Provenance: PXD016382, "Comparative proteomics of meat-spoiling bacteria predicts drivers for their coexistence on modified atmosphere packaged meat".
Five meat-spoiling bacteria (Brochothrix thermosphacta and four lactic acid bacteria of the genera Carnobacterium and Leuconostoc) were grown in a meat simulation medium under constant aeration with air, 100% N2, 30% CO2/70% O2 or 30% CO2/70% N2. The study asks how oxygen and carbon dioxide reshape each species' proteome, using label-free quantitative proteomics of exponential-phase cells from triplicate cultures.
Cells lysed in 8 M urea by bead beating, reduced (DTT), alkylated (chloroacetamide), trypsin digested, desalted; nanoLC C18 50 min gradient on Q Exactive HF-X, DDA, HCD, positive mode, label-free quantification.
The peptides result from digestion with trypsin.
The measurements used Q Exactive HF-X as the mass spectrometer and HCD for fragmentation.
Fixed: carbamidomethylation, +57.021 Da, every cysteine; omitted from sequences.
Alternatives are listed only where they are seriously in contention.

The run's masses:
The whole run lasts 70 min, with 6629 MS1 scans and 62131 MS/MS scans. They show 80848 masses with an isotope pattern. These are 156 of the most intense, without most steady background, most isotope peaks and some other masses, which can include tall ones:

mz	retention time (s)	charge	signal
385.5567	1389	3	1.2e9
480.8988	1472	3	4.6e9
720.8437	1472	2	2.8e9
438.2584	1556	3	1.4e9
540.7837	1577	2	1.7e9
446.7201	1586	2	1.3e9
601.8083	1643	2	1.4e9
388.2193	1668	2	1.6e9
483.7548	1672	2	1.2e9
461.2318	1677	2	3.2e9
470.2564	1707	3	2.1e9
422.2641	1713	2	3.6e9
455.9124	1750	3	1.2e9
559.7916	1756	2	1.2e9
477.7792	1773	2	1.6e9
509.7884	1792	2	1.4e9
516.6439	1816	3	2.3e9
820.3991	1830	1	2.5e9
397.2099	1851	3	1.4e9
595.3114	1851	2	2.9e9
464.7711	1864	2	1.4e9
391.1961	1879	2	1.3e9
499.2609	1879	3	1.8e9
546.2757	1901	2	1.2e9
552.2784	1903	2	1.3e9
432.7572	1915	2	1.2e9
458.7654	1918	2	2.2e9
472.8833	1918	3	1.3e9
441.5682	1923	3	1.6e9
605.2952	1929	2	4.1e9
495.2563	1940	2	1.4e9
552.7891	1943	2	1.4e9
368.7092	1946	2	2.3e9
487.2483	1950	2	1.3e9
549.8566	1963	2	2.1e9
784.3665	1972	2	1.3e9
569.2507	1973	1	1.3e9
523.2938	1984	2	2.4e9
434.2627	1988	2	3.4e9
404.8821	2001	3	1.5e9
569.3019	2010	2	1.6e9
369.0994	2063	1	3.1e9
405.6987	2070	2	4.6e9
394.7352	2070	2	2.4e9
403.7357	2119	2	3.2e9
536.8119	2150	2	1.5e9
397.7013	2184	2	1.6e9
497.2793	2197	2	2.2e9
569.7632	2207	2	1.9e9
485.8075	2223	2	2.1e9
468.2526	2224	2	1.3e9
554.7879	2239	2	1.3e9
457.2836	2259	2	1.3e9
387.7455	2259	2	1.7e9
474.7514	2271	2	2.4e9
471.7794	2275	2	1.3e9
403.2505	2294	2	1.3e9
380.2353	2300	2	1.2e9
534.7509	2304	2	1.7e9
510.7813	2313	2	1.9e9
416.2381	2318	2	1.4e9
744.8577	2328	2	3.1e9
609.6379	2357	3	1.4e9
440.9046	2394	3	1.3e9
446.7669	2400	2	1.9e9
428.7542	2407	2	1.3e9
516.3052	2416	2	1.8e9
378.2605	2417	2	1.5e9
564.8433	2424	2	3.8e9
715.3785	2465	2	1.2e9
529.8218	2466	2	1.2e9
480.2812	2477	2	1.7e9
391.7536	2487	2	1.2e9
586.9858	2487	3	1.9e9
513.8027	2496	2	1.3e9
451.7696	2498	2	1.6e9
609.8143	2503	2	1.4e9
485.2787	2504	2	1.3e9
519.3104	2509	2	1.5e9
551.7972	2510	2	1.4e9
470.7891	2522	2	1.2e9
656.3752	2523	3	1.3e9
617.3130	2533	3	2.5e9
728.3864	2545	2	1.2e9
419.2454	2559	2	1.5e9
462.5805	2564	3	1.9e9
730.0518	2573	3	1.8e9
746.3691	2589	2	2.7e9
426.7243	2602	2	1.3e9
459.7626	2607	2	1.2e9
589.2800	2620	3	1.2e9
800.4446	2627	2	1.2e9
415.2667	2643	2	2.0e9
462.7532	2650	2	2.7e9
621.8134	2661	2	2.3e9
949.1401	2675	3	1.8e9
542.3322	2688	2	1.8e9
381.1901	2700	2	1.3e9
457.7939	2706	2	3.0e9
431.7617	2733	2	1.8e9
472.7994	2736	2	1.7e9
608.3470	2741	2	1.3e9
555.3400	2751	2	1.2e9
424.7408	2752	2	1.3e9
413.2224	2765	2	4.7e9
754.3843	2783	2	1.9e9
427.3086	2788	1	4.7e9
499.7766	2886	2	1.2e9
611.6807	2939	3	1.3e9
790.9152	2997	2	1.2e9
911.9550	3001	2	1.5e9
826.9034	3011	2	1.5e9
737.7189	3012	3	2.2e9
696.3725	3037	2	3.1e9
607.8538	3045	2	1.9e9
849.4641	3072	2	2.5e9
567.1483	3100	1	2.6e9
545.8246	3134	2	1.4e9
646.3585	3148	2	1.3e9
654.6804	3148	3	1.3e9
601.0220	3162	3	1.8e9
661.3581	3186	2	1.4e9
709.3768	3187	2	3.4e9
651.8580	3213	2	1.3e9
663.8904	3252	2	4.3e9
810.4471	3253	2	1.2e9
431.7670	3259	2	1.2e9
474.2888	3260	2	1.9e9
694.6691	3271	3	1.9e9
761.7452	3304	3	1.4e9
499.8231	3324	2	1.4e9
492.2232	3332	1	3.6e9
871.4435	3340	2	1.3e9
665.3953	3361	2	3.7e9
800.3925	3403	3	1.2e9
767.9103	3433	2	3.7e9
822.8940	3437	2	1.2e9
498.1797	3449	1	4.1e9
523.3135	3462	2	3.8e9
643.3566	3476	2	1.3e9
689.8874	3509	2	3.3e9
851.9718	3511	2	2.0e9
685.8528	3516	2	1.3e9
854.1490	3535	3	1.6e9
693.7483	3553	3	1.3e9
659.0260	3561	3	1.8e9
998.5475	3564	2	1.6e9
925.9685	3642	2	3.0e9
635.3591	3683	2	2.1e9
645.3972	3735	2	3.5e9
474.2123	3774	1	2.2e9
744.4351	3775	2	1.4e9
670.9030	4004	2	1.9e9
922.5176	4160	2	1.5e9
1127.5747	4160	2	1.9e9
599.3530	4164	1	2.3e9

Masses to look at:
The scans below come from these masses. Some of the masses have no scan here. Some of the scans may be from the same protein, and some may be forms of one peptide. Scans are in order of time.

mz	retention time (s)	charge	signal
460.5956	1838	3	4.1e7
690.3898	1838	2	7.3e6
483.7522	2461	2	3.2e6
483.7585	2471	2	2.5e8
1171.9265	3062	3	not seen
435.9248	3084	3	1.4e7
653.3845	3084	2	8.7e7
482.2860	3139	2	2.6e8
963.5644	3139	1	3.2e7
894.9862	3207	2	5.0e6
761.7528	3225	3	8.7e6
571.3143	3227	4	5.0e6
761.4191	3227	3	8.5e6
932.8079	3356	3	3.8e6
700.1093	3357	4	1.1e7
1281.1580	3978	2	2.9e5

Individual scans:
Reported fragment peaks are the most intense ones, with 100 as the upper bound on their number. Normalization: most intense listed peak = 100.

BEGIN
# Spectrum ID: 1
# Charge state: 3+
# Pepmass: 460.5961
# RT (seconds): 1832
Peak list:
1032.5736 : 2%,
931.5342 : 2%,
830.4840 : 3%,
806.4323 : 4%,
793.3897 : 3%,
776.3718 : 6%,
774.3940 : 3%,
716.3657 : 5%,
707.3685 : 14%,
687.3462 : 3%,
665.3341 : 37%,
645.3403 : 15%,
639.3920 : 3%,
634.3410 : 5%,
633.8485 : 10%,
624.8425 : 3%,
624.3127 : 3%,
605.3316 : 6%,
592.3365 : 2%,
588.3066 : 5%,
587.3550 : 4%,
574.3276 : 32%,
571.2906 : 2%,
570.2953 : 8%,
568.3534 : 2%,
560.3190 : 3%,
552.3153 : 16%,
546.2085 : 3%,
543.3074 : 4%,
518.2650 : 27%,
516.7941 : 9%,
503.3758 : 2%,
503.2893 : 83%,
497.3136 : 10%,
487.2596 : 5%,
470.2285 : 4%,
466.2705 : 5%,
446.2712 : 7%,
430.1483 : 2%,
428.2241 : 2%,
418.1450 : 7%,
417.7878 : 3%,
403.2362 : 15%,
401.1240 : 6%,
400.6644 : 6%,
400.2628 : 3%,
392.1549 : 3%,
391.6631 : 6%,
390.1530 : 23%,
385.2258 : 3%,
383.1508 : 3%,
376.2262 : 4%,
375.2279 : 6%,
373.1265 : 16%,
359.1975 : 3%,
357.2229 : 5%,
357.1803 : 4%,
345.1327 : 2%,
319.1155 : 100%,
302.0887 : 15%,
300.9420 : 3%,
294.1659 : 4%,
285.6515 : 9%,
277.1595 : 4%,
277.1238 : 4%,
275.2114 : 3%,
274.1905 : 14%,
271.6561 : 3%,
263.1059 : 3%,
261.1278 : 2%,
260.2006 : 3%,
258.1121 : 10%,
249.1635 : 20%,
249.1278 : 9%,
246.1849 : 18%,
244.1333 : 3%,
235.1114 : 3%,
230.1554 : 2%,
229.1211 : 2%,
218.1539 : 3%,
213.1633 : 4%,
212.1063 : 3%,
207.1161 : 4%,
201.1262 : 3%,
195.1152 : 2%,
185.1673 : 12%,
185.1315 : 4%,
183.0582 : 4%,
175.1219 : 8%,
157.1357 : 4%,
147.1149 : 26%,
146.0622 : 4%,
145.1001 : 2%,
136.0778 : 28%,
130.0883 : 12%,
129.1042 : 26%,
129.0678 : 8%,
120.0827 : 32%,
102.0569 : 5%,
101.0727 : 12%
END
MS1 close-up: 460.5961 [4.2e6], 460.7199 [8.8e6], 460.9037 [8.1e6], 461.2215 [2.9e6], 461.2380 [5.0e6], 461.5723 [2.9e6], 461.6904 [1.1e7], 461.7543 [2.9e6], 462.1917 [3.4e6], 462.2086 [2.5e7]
Proposed sequence: IYATTDKAQGALK
Estimated probability: 99%
Lower-ranked matches: nothing close
Explained peaks: Q immonium 101.0727, y_1-H2O 129.1042, y_1-NH3 130.0883, Y immonium 136.0778, y_1 147.1149, a_2 249.1635, y_2 260.2006, b_2 277.1595, y_9²⁺ 466.2705, y_10²⁺ 516.7941, y_11-H2O²⁺ 543.3074, y_11²⁺ 552.3153, y_6 587.3550, y_12-H2O²⁺ 624.8425, y_12²⁺ 633.8485, y_8 830.4840, y_9 931.5342, y_10 1032.5736

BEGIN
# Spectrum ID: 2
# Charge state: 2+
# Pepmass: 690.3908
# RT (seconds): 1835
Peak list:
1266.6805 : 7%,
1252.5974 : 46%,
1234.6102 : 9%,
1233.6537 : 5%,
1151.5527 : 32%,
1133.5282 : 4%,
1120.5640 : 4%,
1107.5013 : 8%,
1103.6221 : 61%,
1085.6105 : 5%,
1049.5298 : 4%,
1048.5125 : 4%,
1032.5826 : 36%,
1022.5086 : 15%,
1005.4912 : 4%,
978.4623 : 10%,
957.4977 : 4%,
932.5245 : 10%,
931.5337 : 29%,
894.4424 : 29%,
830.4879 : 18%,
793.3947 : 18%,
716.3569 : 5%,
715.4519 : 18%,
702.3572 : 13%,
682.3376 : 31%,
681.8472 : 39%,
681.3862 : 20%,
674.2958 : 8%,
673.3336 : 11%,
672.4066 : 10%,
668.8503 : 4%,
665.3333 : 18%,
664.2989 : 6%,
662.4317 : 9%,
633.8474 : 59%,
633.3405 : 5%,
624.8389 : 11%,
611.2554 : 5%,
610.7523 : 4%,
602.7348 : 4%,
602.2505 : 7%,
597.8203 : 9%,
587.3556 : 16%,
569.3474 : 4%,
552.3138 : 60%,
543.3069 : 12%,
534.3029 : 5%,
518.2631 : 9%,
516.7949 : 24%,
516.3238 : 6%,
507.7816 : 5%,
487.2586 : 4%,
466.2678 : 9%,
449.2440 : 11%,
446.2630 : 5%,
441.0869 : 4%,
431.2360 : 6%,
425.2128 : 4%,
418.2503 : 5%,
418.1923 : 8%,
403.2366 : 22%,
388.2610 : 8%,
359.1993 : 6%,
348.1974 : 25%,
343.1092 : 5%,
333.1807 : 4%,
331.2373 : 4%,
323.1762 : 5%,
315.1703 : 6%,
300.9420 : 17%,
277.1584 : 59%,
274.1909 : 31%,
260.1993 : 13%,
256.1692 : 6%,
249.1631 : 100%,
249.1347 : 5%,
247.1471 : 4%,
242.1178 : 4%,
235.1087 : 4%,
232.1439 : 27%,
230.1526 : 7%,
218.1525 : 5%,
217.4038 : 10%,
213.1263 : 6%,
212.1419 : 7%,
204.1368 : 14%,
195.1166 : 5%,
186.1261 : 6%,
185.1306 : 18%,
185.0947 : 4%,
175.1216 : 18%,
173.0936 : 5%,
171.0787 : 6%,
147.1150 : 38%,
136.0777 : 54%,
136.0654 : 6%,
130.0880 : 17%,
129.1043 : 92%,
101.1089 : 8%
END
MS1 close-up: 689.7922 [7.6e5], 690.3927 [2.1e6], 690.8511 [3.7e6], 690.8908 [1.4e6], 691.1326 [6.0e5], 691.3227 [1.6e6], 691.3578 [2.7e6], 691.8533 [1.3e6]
Same neutral mass as scan 1, in a different charge state and at about the same time. Shared peaks include that scan's y_6, y_8, y_9, y_9²⁺, y_10, y_10²⁺, y_11²⁺ and y_12²⁺.
Proposed sequence: IYATTDKAQGALK
Estimated probability: 99%
Lower-ranked matches: nothing close
Explained peaks: K immonium 101.1089, y_1-H2O 129.1043, y_1-NH3 130.0880, Y immonium 136.0777, y_1 147.1150, internal-AT 173.0936, internal-AL 185.1306, internal-YA 235.1087, a_2 249.1631, y_2 260.1993, b_2 277.1584, internal-DKA 315.1703, y_3 331.2373, b_3 348.1974, y_4 388.2610, b_4-H2O 431.2360, b_4 449.2440, y_9²⁺ 466.2678, y_10-H2O²⁺ 507.7816, y_5 516.3238, y_10²⁺ 516.7949, y_11-H2O²⁺ 543.3069, y_11²⁺ 552.3138, y_6 587.3556, y_12-H2O²⁺ 624.8389, y_12²⁺ 633.8474, b_6 665.3333, parent-H2O²⁺ 681.3862, y_7 715.4519, y_8 830.4879, y_9 931.5337, y_10 1032.5826, b_10 1049.5298, y_11-H2O 1085.6105, y_11 1103.6221, b_11 1120.5640, b_12 1233.6537, y_12 1266.6805
Likely also present: KTEQTQFDEVR, charge 2, m/z 690.85; its peaks: y_1 175.1216, b_2 230.1526, y_2 274.1909, b_3 359.1993, y_3 403.2366, b_4 487.2586, y_4 518.2631, y_6 793.3947, y_7 894.4424, b_8 978.4623, y_8 1022.5086, y_9 1151.5527, y_10 1252.5974

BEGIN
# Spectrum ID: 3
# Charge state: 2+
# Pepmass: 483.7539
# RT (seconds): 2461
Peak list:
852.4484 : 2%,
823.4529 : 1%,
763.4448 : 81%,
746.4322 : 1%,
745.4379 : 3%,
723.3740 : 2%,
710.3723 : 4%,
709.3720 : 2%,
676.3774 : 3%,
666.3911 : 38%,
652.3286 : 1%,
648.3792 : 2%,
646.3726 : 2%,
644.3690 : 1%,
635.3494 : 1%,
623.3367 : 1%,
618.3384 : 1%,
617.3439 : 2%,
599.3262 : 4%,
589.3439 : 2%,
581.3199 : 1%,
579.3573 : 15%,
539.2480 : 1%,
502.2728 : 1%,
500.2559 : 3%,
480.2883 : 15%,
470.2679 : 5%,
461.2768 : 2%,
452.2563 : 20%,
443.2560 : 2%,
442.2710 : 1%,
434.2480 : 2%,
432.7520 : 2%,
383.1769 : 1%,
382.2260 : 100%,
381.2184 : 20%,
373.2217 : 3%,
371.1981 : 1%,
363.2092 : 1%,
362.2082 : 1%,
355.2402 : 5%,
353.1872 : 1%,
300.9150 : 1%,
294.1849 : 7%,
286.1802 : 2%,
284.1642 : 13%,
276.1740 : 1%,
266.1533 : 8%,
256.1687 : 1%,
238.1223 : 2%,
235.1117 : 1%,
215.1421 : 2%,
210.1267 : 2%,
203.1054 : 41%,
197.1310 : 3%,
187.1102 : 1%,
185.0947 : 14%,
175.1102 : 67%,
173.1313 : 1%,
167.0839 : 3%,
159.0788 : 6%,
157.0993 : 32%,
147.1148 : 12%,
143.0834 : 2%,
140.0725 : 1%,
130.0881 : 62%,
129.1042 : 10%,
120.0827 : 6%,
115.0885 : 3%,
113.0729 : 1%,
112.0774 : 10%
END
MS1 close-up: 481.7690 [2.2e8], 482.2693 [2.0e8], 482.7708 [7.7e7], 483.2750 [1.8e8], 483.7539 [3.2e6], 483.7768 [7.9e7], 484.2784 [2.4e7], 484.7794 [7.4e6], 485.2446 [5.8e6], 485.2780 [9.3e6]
Proposed sequence: none found

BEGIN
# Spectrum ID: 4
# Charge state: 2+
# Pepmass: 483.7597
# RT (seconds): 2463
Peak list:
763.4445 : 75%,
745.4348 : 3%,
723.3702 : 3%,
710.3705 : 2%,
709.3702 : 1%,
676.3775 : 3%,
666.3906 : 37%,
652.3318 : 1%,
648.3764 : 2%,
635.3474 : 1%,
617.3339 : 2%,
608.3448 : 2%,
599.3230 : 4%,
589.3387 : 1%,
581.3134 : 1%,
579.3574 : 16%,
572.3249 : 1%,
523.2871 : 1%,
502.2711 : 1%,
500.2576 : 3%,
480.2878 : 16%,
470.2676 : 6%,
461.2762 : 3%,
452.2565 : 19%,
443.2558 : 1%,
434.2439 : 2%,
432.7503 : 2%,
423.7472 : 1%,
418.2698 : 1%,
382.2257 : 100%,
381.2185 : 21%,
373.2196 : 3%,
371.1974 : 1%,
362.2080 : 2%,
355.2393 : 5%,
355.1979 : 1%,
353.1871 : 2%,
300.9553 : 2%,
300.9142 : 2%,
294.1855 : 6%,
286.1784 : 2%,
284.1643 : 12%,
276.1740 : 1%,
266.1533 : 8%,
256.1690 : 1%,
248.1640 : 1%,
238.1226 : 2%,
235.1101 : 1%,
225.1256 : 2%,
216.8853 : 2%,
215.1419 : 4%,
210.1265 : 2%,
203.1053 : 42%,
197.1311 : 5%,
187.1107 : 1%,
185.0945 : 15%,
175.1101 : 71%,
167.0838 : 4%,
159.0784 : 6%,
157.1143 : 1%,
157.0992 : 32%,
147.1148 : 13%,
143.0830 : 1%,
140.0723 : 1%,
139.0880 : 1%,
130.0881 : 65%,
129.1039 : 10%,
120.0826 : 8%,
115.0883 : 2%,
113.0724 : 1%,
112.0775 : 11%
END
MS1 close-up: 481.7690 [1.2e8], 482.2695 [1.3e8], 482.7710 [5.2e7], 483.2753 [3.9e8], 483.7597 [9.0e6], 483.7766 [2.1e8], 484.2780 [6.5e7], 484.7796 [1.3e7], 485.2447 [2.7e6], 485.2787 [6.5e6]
Proposed sequence: EIDFVNTK picked at isotope +1
Estimated probability: 99%
Lower-ranked matches: nothing close
Explained peaks: F immonium 120.0826, y_1-H2O 129.1039, y_1-NH3 130.0881, y_1 147.1148, a_2 215.1419, b_2-H2O 225.1256, y_2 248.1640, y_6-H2O²⁺ 353.1871, y_3 362.2080, y_4 461.2762, y_5 608.3448, y_6 723.3702

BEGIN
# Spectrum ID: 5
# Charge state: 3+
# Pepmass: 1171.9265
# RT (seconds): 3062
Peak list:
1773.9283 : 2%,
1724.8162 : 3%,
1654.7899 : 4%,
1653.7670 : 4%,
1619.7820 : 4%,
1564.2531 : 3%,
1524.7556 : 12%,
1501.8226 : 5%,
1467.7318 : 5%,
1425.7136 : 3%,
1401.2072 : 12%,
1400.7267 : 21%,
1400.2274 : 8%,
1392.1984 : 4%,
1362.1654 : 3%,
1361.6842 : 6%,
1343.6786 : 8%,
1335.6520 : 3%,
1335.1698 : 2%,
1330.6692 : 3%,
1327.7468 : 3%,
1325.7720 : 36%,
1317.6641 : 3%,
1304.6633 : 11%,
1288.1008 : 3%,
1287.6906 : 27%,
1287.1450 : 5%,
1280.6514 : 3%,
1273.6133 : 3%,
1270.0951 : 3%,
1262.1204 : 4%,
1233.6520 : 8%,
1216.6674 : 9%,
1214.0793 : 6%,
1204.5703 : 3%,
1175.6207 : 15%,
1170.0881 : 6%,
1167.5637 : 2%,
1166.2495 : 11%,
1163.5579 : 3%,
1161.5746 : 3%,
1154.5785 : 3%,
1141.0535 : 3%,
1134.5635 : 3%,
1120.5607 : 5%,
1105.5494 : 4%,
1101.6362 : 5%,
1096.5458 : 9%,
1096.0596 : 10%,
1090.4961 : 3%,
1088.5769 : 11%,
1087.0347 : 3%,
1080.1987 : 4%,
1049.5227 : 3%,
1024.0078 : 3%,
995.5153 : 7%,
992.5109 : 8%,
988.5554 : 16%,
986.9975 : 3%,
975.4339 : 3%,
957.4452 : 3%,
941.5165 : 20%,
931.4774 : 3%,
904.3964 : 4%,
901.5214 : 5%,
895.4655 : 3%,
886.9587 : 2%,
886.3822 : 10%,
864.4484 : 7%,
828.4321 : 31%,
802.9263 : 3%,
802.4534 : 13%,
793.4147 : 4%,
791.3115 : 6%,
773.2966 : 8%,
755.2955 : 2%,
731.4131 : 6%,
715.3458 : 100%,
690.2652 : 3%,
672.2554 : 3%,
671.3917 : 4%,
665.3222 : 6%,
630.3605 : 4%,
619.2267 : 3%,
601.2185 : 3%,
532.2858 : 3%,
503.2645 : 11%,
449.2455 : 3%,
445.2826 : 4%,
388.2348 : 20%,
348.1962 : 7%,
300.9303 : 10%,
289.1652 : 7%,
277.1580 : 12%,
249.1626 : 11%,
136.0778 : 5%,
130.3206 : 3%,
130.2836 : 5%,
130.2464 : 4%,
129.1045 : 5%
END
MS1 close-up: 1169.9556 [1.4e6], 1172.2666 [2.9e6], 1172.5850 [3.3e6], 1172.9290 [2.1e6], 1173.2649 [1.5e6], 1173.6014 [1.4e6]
Against scan 2, this peptide measures about 2133.99 Da heavier. The peaks in common include scan 2's b_2, b_3, b_4, b_6, b_10, b_11 and b_12.
Proposed sequence: IYATTDKAQGALKNEANAEGYESFIIPDDVGGR
Estimated probability: 99%
Lower-ranked matches: nothing close
Explained peaks: Y immonium 136.0778, a_2 249.1626, b_2 277.1580, y_3 289.1652, b_3 348.1962, y_4 388.2348, b_4 449.2455, y_5 503.2645, b_5-H2O 532.2858, b_6 665.3222, y_7 715.3458, b_7 793.4147, b_15²⁺ 802.9263, y_8 828.4321, b_8 864.4484, b_17-NH3²⁺ 886.9587, b_17²⁺ 895.4655, y_9 941.5165, b_19-NH3²⁺ 986.9975, b_9 992.5109, b_19²⁺ 995.5153, b_20²⁺ 1024.0078, b_10 1049.5227, y_10 1088.5769, b_21-H2O²⁺ 1096.5458, b_21²⁺ 1105.5494, b_11 1120.5607, y_21²⁺ 1141.0535, b_22-NH3²⁺ 1161.5746, parent-NH3³⁺ 1166.2495, b_22²⁺ 1170.0881, y_11 1175.6207, b_23-H2O²⁺ 1204.5703, b_12 1233.6520, b_24²⁺ 1287.1450, y_12 1304.6633, b_25-NH3²⁺ 1335.1698, b_25²⁺ 1343.6786, b_26²⁺ 1400.2274, b_26²⁺ iso1 1400.7267, y_13 1467.7318, y_14 1524.7556, y_15 1653.7670, y_16 1724.8162

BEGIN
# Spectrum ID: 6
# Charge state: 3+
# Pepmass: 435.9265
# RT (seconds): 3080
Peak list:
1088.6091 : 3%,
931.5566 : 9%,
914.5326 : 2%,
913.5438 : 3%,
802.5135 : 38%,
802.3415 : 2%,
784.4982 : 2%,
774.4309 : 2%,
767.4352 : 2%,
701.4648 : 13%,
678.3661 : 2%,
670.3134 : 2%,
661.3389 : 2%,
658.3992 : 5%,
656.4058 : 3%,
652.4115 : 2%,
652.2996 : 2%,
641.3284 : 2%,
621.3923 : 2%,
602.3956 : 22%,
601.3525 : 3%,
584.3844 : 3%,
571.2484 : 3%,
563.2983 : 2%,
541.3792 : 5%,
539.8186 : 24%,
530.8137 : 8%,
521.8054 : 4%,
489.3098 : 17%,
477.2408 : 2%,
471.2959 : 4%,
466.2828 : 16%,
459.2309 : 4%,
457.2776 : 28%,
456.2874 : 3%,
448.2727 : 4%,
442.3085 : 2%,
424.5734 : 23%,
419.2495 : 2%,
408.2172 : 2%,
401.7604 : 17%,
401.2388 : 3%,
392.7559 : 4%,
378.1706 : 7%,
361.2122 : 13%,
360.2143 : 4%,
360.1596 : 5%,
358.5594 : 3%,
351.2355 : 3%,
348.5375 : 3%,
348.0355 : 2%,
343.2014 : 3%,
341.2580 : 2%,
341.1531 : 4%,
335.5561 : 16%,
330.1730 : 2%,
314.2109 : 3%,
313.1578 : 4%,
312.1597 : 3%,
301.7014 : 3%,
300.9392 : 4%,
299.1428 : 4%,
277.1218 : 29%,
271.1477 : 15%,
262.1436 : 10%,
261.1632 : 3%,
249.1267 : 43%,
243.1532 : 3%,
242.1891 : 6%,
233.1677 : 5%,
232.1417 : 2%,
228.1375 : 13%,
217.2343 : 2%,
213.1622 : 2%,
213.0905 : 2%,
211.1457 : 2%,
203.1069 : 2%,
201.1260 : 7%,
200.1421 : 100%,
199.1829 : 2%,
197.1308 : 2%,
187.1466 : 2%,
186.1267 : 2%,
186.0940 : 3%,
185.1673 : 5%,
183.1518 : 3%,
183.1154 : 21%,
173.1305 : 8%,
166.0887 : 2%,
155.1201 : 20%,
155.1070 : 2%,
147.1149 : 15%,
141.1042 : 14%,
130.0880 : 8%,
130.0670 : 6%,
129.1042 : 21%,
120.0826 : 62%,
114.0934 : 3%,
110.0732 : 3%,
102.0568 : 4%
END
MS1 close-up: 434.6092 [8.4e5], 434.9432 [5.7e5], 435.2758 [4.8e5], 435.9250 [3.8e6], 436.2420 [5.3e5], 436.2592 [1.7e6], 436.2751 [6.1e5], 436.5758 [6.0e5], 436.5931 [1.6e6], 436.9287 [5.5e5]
Proposed sequence: NIFETVIKVDK
Estimated probability: 99%
Lower-ranked matches: nothing close
Explained peaks: E immonium 102.0568, F immonium 120.0826, y_1-H2O 129.1042, y_1-NH3 130.0880, y_1 147.1149, internal-TV-CO 173.1305, internal-TV-H2O 183.1154, internal-VI-CO 185.1673, a_2 200.1421, internal-TV 201.1260, internal-VI 213.1622, b_2 228.1375, internal-IF-CO 233.1677, internal-IK 242.1891, internal-FE-CO 249.1267, internal-IF 261.1632, y_2 262.1436, internal-FE 277.1218, y_5²⁺ 301.7014, internal-ETV-H2O 312.1597, internal-TVI 314.2109, internal-ETV 330.1730, internal-VIK 341.2580, y_3-H2O 343.2014, y_6²⁺ 351.2355, internal-FET-H2O 360.1596, y_9³⁺ 360.2143, y_3 361.2122, internal-FET 378.1706, y_7-H2O²⁺ 392.7559, y_7²⁺ 401.7604, internal-TVIK 442.3085, internal-IKVD 456.2874, y_8-H2O²⁺ 457.2776, y_8²⁺ 466.2828, y_4-H2O 471.2959, internal-FETV 477.2408, y_4 489.3098, y_9-H2O²⁺ 530.8137, y_9²⁺ 539.8186, y_5-H2O 584.3844, y_5 602.3956, y_6 701.4648, y_7-H2O 784.4982, y_7 802.5135, y_8-H2O 913.5438, y_8-NH3 914.5326, y_8 931.5566

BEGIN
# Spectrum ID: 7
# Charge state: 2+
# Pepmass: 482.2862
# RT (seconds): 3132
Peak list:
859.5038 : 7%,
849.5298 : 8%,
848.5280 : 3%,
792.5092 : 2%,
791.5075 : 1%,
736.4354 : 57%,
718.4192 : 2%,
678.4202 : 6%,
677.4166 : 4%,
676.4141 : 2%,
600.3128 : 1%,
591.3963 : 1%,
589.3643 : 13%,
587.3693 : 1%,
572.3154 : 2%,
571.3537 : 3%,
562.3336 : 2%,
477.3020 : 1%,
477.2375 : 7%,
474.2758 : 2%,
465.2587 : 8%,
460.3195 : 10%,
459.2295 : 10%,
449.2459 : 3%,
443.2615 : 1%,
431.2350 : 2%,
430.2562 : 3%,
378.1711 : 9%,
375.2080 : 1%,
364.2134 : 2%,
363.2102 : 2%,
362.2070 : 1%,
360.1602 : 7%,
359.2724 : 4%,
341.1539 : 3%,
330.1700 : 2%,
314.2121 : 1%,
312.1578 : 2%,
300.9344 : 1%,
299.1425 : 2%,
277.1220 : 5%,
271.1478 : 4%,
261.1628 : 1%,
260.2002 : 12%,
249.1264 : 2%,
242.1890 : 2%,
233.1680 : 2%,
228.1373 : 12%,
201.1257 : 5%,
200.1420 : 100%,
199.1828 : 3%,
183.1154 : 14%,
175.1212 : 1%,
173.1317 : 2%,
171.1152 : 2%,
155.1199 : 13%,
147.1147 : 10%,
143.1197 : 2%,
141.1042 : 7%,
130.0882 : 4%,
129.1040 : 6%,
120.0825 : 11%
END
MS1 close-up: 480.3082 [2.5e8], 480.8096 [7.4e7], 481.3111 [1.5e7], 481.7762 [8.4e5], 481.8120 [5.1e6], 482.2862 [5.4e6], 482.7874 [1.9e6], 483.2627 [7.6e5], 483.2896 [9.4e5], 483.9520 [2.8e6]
Compared with scan 6, the neutral mass is about 342.20 Da lighter. The peaks in common include scan 6's b_2 and y_1. Shifted by that mass: scan 6's y_5 to 260.2002 (y_2 here), y_6 to 359.2724 (y_3 here), y_7 to 460.3195 (y_4 here), y_8 to 589.3643 (y_5 here).
Proposed sequence: NIFETVIK
Estimated probability: 99%
Lower-ranked matches: nothing close
Explained peaks: F immonium 120.0825, y_1-H2O 129.1040, y_1-NH3 130.0882, y_1 147.1147, internal-TV-CO 173.1317, internal-TV-H2O 183.1154, a_2 200.1420, internal-TV 201.1257, b_2 228.1373, internal-IF-CO 233.1680, y_2-H2O 242.1890, internal-FE-CO 249.1264, y_2 260.2002, internal-IF 261.1628, internal-FE 277.1220, internal-ETV-H2O 312.1578, internal-TVI 314.2121, internal-ETV 330.1700, y_3 359.2724, internal-FET-H2O 360.1602, b_3 375.2080, internal-FET 378.1711, y_4 460.3195, internal-FETV 477.2375, y_5-H2O 571.3537, y_5 589.3643, y_6-H2O 718.4192, y_6 736.4354

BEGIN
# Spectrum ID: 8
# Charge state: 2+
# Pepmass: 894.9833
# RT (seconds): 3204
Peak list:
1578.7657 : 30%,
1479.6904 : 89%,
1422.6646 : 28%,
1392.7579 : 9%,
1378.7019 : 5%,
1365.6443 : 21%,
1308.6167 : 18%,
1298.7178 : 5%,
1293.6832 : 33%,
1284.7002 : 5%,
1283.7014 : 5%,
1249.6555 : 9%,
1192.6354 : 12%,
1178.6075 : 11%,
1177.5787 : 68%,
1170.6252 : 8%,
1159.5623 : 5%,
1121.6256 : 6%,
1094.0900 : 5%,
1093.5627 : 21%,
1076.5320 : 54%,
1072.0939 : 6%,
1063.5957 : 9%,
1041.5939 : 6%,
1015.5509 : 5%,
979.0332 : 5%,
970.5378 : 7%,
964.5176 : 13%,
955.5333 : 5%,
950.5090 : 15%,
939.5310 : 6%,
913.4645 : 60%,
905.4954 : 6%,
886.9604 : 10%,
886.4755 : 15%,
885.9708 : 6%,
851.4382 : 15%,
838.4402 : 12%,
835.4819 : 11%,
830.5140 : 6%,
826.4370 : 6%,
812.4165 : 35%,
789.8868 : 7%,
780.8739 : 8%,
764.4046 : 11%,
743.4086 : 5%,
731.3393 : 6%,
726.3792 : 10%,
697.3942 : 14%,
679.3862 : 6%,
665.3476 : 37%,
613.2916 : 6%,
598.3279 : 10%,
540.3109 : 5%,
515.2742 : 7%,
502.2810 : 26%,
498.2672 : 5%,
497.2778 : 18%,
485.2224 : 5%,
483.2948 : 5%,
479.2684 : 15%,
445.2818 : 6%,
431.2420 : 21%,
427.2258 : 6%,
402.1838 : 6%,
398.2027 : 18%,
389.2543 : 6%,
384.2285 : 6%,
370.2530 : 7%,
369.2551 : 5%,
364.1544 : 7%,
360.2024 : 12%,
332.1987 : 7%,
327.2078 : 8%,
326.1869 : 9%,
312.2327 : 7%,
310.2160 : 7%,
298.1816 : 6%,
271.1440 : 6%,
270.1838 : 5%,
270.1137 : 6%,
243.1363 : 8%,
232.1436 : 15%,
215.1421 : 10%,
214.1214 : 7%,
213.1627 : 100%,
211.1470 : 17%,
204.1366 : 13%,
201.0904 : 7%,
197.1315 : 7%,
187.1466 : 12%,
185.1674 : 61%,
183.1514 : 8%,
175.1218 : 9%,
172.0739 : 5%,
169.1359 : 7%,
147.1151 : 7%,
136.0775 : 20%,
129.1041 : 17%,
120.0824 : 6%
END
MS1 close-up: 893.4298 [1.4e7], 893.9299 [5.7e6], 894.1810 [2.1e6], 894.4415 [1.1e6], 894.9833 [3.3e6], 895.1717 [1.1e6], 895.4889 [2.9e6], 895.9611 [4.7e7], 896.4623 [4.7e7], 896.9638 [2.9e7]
Proposed sequence: IPVTEADLDGLGYLQGK
Estimated probability: 90%
Lower-ranked matches: nothing close
Explained peaks: y_1-H2O 129.1041, Y immonium 136.0775, y_1 147.1151, a_2 183.1514, y_2 204.1366, b_2 211.1470, b_3 310.2160, y_3 332.1987, y_4 445.2818, b_5 540.3109, b_7 726.3792, y_8 835.4819, y_16²⁺ 838.4402, parent-H2O²⁺ 885.9708, parent-NH3²⁺ 886.4755, y_9 950.5090, y_10 1063.5957, y_11 1178.6075, y_12 1249.6555, y_13 1378.7019
Likely also present: VLVGGGMTYTFYAAQGR, charge 2, m/z 895.96; its peaks: y_1 175.1218, b_2 213.1627, y_2 232.1436, b_3 312.2327, y_3 360.2024, b_4 369.2551, y_4 431.2420, y_5 502.2810, y_6 665.3476, y_7 812.4165, y_8 913.4645, y_9 1076.5320, y_10 1177.5787, y_11 1308.6167, y_12 1365.6443, y_13 1422.6646, y_14 1479.6904, y_15 1578.7657

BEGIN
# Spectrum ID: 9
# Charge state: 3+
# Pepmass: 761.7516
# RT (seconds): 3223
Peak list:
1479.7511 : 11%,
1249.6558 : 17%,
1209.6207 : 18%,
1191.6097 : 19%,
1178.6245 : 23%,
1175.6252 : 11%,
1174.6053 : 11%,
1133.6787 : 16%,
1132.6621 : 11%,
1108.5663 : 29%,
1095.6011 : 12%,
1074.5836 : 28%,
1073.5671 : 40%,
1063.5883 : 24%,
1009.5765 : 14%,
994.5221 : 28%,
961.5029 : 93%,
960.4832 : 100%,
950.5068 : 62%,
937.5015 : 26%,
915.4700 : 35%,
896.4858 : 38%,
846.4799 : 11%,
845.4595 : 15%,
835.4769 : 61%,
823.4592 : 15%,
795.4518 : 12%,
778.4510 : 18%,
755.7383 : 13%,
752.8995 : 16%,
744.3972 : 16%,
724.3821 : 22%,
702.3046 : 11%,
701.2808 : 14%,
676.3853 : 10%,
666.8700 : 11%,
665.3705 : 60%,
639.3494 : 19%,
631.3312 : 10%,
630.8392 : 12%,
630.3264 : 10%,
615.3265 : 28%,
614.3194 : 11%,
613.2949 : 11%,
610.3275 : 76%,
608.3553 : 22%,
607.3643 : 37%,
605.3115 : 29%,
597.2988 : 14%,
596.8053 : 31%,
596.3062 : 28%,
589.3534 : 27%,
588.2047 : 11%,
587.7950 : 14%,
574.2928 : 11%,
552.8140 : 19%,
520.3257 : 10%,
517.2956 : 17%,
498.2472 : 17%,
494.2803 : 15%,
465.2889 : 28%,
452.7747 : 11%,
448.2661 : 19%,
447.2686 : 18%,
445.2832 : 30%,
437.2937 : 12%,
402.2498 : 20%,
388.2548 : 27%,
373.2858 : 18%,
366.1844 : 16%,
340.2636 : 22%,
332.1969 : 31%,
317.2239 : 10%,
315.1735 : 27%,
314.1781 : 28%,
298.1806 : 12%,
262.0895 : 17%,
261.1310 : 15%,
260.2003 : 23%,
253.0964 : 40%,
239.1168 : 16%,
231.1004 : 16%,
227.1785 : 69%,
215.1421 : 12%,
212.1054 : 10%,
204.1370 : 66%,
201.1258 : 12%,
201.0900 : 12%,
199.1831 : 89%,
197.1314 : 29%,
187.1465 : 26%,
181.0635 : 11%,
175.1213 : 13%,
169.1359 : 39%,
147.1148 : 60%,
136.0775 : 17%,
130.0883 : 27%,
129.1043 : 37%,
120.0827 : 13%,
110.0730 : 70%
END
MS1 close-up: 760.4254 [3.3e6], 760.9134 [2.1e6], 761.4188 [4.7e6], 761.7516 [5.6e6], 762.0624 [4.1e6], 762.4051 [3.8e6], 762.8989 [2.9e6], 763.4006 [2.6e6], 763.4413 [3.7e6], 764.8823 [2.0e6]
Proposed sequence: HDIKIPVTEADLDGLGYLQGK picked at isotope +1
Estimated probability: 99%
Lower-ranked matches: nothing close
Explained peaks: H immonium 110.0730, y_1-H2O 129.1043, y_1-NH3 130.0883, Y immonium 136.0775, y_1 147.1148, y_2 204.1370, b_2 253.0964, internal-PVT 298.1806, y_3-NH3 315.1735, y_3 332.1969, b_3 366.1844, b_7²⁺ 402.2498, y_4 445.2832, internal-LGYL 447.2686, b_8²⁺ 452.7747, b_4 494.2803, b_9²⁺ 517.2956, b_10²⁺ 552.8140, b_5-H2O 589.3534, b_5 607.3643, b_11²⁺ 610.3275, internal-PVTEAD 613.2949, y_6 665.3705, b_12²⁺ 666.8700, b_13²⁺ 724.3821, b_14²⁺ 752.8995, parent-NH3³⁺ 755.7383, y_7 778.4510, y_8 835.4769, y_9 950.5068, y_10 1063.5883, y_11 1178.6245, y_12 1249.6558, y_14 1479.7511

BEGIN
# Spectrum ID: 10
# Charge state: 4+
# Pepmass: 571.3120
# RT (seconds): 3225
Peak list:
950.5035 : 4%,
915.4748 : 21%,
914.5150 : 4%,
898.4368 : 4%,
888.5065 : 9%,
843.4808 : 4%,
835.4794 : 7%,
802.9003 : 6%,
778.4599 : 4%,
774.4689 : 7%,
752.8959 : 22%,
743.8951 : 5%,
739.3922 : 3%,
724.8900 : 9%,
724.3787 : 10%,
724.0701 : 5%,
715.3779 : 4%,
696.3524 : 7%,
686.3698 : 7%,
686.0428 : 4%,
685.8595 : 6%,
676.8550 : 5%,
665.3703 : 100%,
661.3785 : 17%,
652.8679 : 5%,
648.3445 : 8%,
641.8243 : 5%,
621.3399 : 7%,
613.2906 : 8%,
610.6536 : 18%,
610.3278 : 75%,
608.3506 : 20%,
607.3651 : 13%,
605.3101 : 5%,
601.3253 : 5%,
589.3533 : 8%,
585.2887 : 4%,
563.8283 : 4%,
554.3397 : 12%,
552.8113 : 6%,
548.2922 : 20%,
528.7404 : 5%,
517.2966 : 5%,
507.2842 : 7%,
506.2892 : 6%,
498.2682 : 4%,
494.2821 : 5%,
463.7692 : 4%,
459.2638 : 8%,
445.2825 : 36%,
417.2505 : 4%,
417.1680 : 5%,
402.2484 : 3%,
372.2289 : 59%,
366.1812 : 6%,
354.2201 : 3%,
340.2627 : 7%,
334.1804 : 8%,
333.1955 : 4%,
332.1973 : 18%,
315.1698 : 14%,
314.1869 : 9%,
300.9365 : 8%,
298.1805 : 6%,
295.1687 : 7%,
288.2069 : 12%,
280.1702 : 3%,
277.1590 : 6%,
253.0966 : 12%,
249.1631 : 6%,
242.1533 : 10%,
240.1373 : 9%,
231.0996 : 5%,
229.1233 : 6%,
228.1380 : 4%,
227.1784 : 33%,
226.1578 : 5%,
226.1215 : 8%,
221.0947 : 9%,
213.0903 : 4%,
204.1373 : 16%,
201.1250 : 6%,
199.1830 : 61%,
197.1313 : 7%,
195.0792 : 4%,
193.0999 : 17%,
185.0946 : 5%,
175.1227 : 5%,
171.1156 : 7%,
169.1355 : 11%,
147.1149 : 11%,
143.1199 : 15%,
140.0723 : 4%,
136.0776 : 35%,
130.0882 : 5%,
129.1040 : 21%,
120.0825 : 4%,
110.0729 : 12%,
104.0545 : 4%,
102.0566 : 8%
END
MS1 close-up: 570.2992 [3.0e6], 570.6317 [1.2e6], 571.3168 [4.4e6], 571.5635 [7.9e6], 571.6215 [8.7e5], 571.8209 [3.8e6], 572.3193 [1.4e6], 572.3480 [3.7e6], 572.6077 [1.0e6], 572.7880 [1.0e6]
Against scan 8, this peptide measures about 493.27 Da heavier. Recurring here: that scan's y_1, y_2, y_3, y_4, y_8 and y_9.
Proposed sequence: HDIKIPVTEADLDGLGYLQGK
Estimated probability: 99%
Lower-ranked matches: nothing close
Explained peaks: E immonium 102.0566, H immonium 110.0729, y_1-H2O 129.1040, y_1-NH3 130.0882, Y immonium 136.0776, internal-GL-CO 143.1199, y_1 147.1149, internal-PV-CO 169.1355, internal-GL 171.1156, internal-GY-CO 193.0999, internal-PV 197.1313, internal-VT 201.1250, y_2 204.1373, internal-TE-H2O 213.0903, internal-GY 221.0947, internal-GLG 228.1380, internal-DI 229.1233, internal-TE 231.0996, internal-LQ 242.1533, internal-YL-CO 249.1631, b_2 253.0966, internal-YL 277.1590, internal-PVT-H2O 280.1702, internal-PVT 298.1805, y_3-H2O 314.1869, y_3-NH3 315.1698, y_3 332.1973, internal-LGY 334.1804, b_3 366.1812, b_7²⁺ 402.2484, internal-TEAD 417.1680, y_4 445.2825, b_4 494.2821, b_9²⁺ 517.2966, b_10²⁺ 552.8113, b_5-H2O 589.3533, b_11-H2O²⁺ 601.3253, b_5 607.3651, y_5 608.3506, b_11²⁺ 610.3278, internal-PVTEAD 613.2906, y_6-NH3 648.3445, y_6 665.3703, b_13-H2O²⁺ 715.3779, b_13²⁺ 724.3787, b_14-H2O²⁺ 743.8951, b_14²⁺ 752.8959, y_7 778.4599, y_8 835.4794, y_9 950.5035
Likely also present: ILLLPKDENDDKNIIMEIR, charge 4, m/z 571.32; its peaks: y_1 175.1227, b_2 227.1784, y_2 288.2069, b_3 340.2627, y_3 417.2505, y_4 548.2922, y_5 661.3785, y_6 774.4689, y_7 888.5065

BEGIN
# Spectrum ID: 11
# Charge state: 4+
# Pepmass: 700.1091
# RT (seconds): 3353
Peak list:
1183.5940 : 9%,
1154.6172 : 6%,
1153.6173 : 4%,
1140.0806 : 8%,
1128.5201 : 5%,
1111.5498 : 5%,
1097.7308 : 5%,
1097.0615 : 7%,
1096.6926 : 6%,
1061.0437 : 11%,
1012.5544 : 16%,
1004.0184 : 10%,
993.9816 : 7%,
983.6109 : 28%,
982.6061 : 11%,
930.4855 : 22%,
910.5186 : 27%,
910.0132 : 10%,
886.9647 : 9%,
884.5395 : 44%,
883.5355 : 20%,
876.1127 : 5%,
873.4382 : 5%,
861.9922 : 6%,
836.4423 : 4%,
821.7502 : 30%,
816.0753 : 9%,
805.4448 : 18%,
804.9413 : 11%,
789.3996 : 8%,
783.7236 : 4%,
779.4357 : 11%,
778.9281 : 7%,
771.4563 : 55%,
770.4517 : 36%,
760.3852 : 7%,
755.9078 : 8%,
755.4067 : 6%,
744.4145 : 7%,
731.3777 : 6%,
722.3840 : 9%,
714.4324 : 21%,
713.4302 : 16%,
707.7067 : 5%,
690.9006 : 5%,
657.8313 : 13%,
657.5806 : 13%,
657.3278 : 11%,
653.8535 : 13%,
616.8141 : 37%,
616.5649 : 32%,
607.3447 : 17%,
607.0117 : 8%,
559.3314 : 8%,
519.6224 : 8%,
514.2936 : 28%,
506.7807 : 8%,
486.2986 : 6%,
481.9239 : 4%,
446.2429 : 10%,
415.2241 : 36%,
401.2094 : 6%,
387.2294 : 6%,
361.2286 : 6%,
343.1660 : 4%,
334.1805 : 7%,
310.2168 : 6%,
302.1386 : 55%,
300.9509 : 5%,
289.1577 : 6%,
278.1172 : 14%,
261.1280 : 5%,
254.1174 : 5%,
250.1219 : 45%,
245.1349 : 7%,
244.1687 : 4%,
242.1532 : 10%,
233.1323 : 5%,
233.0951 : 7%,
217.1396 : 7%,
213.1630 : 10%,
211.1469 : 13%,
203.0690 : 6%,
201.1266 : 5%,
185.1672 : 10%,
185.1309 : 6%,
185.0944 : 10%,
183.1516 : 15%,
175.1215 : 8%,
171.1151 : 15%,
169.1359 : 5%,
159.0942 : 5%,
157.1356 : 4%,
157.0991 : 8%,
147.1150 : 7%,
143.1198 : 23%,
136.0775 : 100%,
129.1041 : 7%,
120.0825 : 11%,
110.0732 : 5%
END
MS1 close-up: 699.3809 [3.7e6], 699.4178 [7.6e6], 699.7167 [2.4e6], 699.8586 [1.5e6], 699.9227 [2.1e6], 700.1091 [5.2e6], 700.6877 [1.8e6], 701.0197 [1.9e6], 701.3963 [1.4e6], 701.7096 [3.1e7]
Proposed sequence: GIYPSSANFSTDLHSLGQYIQEGRR picked at isotope +1
Estimated probability: 99%
Lower-ranked matches: nothing close
Explained peaks: H immonium 110.0732, F immonium 120.0825, Y immonium 136.0775, a_2 143.1198, b_2 171.1151, y_1 175.1215, b_3 334.1805, internal-PSSA 343.1660, y_12³⁺ 481.9239, y_13³⁺ 519.6224, y_22⁴⁺ 616.5649, y_22⁴⁺ iso1 616.8141, y_11²⁺ 653.8535, y_23⁴⁺ 657.3278, y_23⁴⁺ iso1 657.5806, y_23⁴⁺ iso2 657.8313, y_12²⁺ 722.3840, y_19³⁺ 731.3777, y_20³⁺ 760.3852, y_13²⁺ 778.9281, y_13²⁺ iso1 779.4357, y_21³⁺ 789.3996, y_22³⁺ 821.7502, y_14²⁺ 836.4423, y_23³⁺ 876.1127, y_15²⁺ 886.9647, y_16²⁺ 930.4855, y_17²⁺ 1004.0184, y_18²⁺ 1061.0437, y_20²⁺ 1140.0806, y_21²⁺ 1183.5940

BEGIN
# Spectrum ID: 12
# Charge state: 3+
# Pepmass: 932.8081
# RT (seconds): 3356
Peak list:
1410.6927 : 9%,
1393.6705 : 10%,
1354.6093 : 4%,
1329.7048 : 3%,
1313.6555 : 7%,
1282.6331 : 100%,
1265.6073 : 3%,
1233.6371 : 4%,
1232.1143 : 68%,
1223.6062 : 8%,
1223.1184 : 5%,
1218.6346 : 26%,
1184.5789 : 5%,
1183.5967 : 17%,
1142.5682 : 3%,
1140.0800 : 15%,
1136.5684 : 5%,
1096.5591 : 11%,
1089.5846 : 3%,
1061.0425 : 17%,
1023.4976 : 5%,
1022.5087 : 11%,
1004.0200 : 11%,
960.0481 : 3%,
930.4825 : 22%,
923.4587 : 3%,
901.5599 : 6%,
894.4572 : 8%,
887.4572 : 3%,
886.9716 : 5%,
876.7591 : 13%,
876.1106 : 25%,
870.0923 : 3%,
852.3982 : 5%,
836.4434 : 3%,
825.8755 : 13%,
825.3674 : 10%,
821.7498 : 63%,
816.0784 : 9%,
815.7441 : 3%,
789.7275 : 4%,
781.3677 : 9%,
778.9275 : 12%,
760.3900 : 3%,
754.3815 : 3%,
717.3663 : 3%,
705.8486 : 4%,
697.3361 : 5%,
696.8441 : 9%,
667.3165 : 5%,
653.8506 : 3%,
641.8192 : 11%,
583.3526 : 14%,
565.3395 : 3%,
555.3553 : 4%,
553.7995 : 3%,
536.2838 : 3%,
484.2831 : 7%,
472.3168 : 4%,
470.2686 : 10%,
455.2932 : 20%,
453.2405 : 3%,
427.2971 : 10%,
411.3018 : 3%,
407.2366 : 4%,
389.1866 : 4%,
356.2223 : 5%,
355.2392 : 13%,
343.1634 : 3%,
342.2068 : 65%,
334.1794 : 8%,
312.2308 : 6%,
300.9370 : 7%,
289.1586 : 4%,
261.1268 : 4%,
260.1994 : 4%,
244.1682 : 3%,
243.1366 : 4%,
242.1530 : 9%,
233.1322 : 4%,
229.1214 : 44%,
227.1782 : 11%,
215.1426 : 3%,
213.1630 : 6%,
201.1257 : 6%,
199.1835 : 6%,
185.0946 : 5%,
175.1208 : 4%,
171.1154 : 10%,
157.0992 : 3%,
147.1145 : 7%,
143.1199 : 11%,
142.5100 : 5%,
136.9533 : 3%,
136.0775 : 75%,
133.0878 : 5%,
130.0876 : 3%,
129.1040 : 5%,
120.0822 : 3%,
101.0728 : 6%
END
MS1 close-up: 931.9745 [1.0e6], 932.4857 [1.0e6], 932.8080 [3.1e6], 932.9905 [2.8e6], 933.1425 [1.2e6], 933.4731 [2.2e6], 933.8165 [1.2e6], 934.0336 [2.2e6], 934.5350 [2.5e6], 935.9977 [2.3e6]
Proposed sequence: GIYPSSANFSTDLHSLGQYIQEGRR
Estimated probability: 99%
Lower-ranked matches: nothing close
Explained peaks: Q immonium 101.0728, F immonium 120.0822, Y immonium 136.0775, a_2 143.1199, b_2 171.1154, y_1 175.1208, b_3 334.1794, internal-PSSA 343.1634, y_9²⁺ 553.7995, y_11²⁺ 653.8506, y_13²⁺ 778.9275, y_22³⁺ 821.7498, y_14²⁺ 836.4434, y_23³⁺ 876.1106, y_15²⁺ 886.9716, y_16²⁺ 930.4825, y_17²⁺ 1004.0200, y_18²⁺ 1061.0425, y_19²⁺ 1096.5591, y_20²⁺ 1140.0800, y_21²⁺ 1183.5967, y_22-H2O²⁺ 1223.1184, y_22-NH3²⁺ 1223.6062, y_22²⁺ 1232.1143, y_23²⁺ 1313.6555

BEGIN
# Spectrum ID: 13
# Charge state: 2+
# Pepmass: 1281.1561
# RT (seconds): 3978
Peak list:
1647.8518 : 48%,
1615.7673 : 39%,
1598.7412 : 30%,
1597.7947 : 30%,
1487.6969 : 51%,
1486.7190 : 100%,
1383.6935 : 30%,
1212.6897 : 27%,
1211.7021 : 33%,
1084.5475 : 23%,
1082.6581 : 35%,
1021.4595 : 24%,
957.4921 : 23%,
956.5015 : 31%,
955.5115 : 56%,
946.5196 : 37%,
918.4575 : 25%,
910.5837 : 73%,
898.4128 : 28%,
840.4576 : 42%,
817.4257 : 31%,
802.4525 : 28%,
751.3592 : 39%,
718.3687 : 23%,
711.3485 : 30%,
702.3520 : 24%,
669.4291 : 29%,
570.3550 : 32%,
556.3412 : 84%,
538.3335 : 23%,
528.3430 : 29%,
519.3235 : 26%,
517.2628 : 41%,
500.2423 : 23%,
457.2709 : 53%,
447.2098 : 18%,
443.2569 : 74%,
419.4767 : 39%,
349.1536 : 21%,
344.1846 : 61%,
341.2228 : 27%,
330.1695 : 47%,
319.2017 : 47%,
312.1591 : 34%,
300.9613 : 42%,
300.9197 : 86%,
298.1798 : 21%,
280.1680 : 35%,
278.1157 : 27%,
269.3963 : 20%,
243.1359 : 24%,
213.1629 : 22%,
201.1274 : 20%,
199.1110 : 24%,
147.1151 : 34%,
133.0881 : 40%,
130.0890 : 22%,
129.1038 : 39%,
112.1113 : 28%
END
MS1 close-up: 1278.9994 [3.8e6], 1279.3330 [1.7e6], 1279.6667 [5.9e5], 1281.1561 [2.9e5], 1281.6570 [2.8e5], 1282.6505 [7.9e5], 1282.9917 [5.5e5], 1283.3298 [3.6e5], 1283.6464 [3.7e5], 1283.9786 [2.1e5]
Proposed sequence: VTELLINYEPSLQYFSEW[Oxidation]WK
Estimated probability: 20%
Lower-ranked matches: VTELLINYEPSLQYFSEWW[Oxidation]K 20%
Localization is not certain.
Explained peaks (best match): y_1-H2O 129.1038, y_1-NH3 130.0890, y_1 147.1151, b_2 201.1274, internal-PSL-H2O 280.1680, internal-PSL 298.1798, b_3-H2O 312.1591, b_3 330.1695, internal-LIN 341.2228, internal-TEL 344.1846, b_4 443.2569, internal-TELL 457.2709, y_3-H2O 517.2628, a_5 528.3430, b_5-H2O 538.3335, b_5 556.3412, b_6 669.4291, y_5 751.3592, y_6 898.4128, y_11 1486.7190, y_12-NH3 1598.7412, y_12 1615.7673

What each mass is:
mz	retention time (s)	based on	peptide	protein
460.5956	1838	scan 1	IYATTDKAQGALK	pgi
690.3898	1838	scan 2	IYATTDKAQGALK	pgi
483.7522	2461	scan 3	unknown	-
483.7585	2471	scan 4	EIDFVNTK picked at isotope +1	pgi
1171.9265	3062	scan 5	IYATTDKAQGALKNEANAEGYESFIIPDDVGGR	pgi
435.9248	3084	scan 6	NIFETVIKVDK	pgi
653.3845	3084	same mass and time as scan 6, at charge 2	NIFETVIKVDK	pgi
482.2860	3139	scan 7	NIFETVIK	pgi
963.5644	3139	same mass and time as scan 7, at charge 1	NIFETVIK	pgi
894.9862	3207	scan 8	IPVTEADLDGLGYLQGK	pgi
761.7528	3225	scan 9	HDIKIPVTEADLDGLGYLQGK picked at isotope +1	pgi
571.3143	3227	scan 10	HDIKIPVTEADLDGLGYLQGK	pgi
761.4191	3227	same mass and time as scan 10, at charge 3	HDIKIPVTEADLDGLGYLQGK	pgi
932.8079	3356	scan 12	GIYPSSANFSTDLHSLGQYIQEGRR	pgi
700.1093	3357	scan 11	GIYPSSANFSTDLHSLGQYIQEGRR picked at isotope +1	pgi
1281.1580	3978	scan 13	VTELLINYEPSLQYFSEW[Oxidation]WK (only a guess)	pgi, if the peptide is right

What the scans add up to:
- Scans 1, 2, 4, 5, 6, 7, 8, 9, 10, 11 and 12: 8 peptides of Glucose-6-phosphate isomerase (pgi, A0AAW9K0W1). These scans cover residues 175-207, 298-333 and 336-364 of its 448 residues. Scan 13 may belong here too.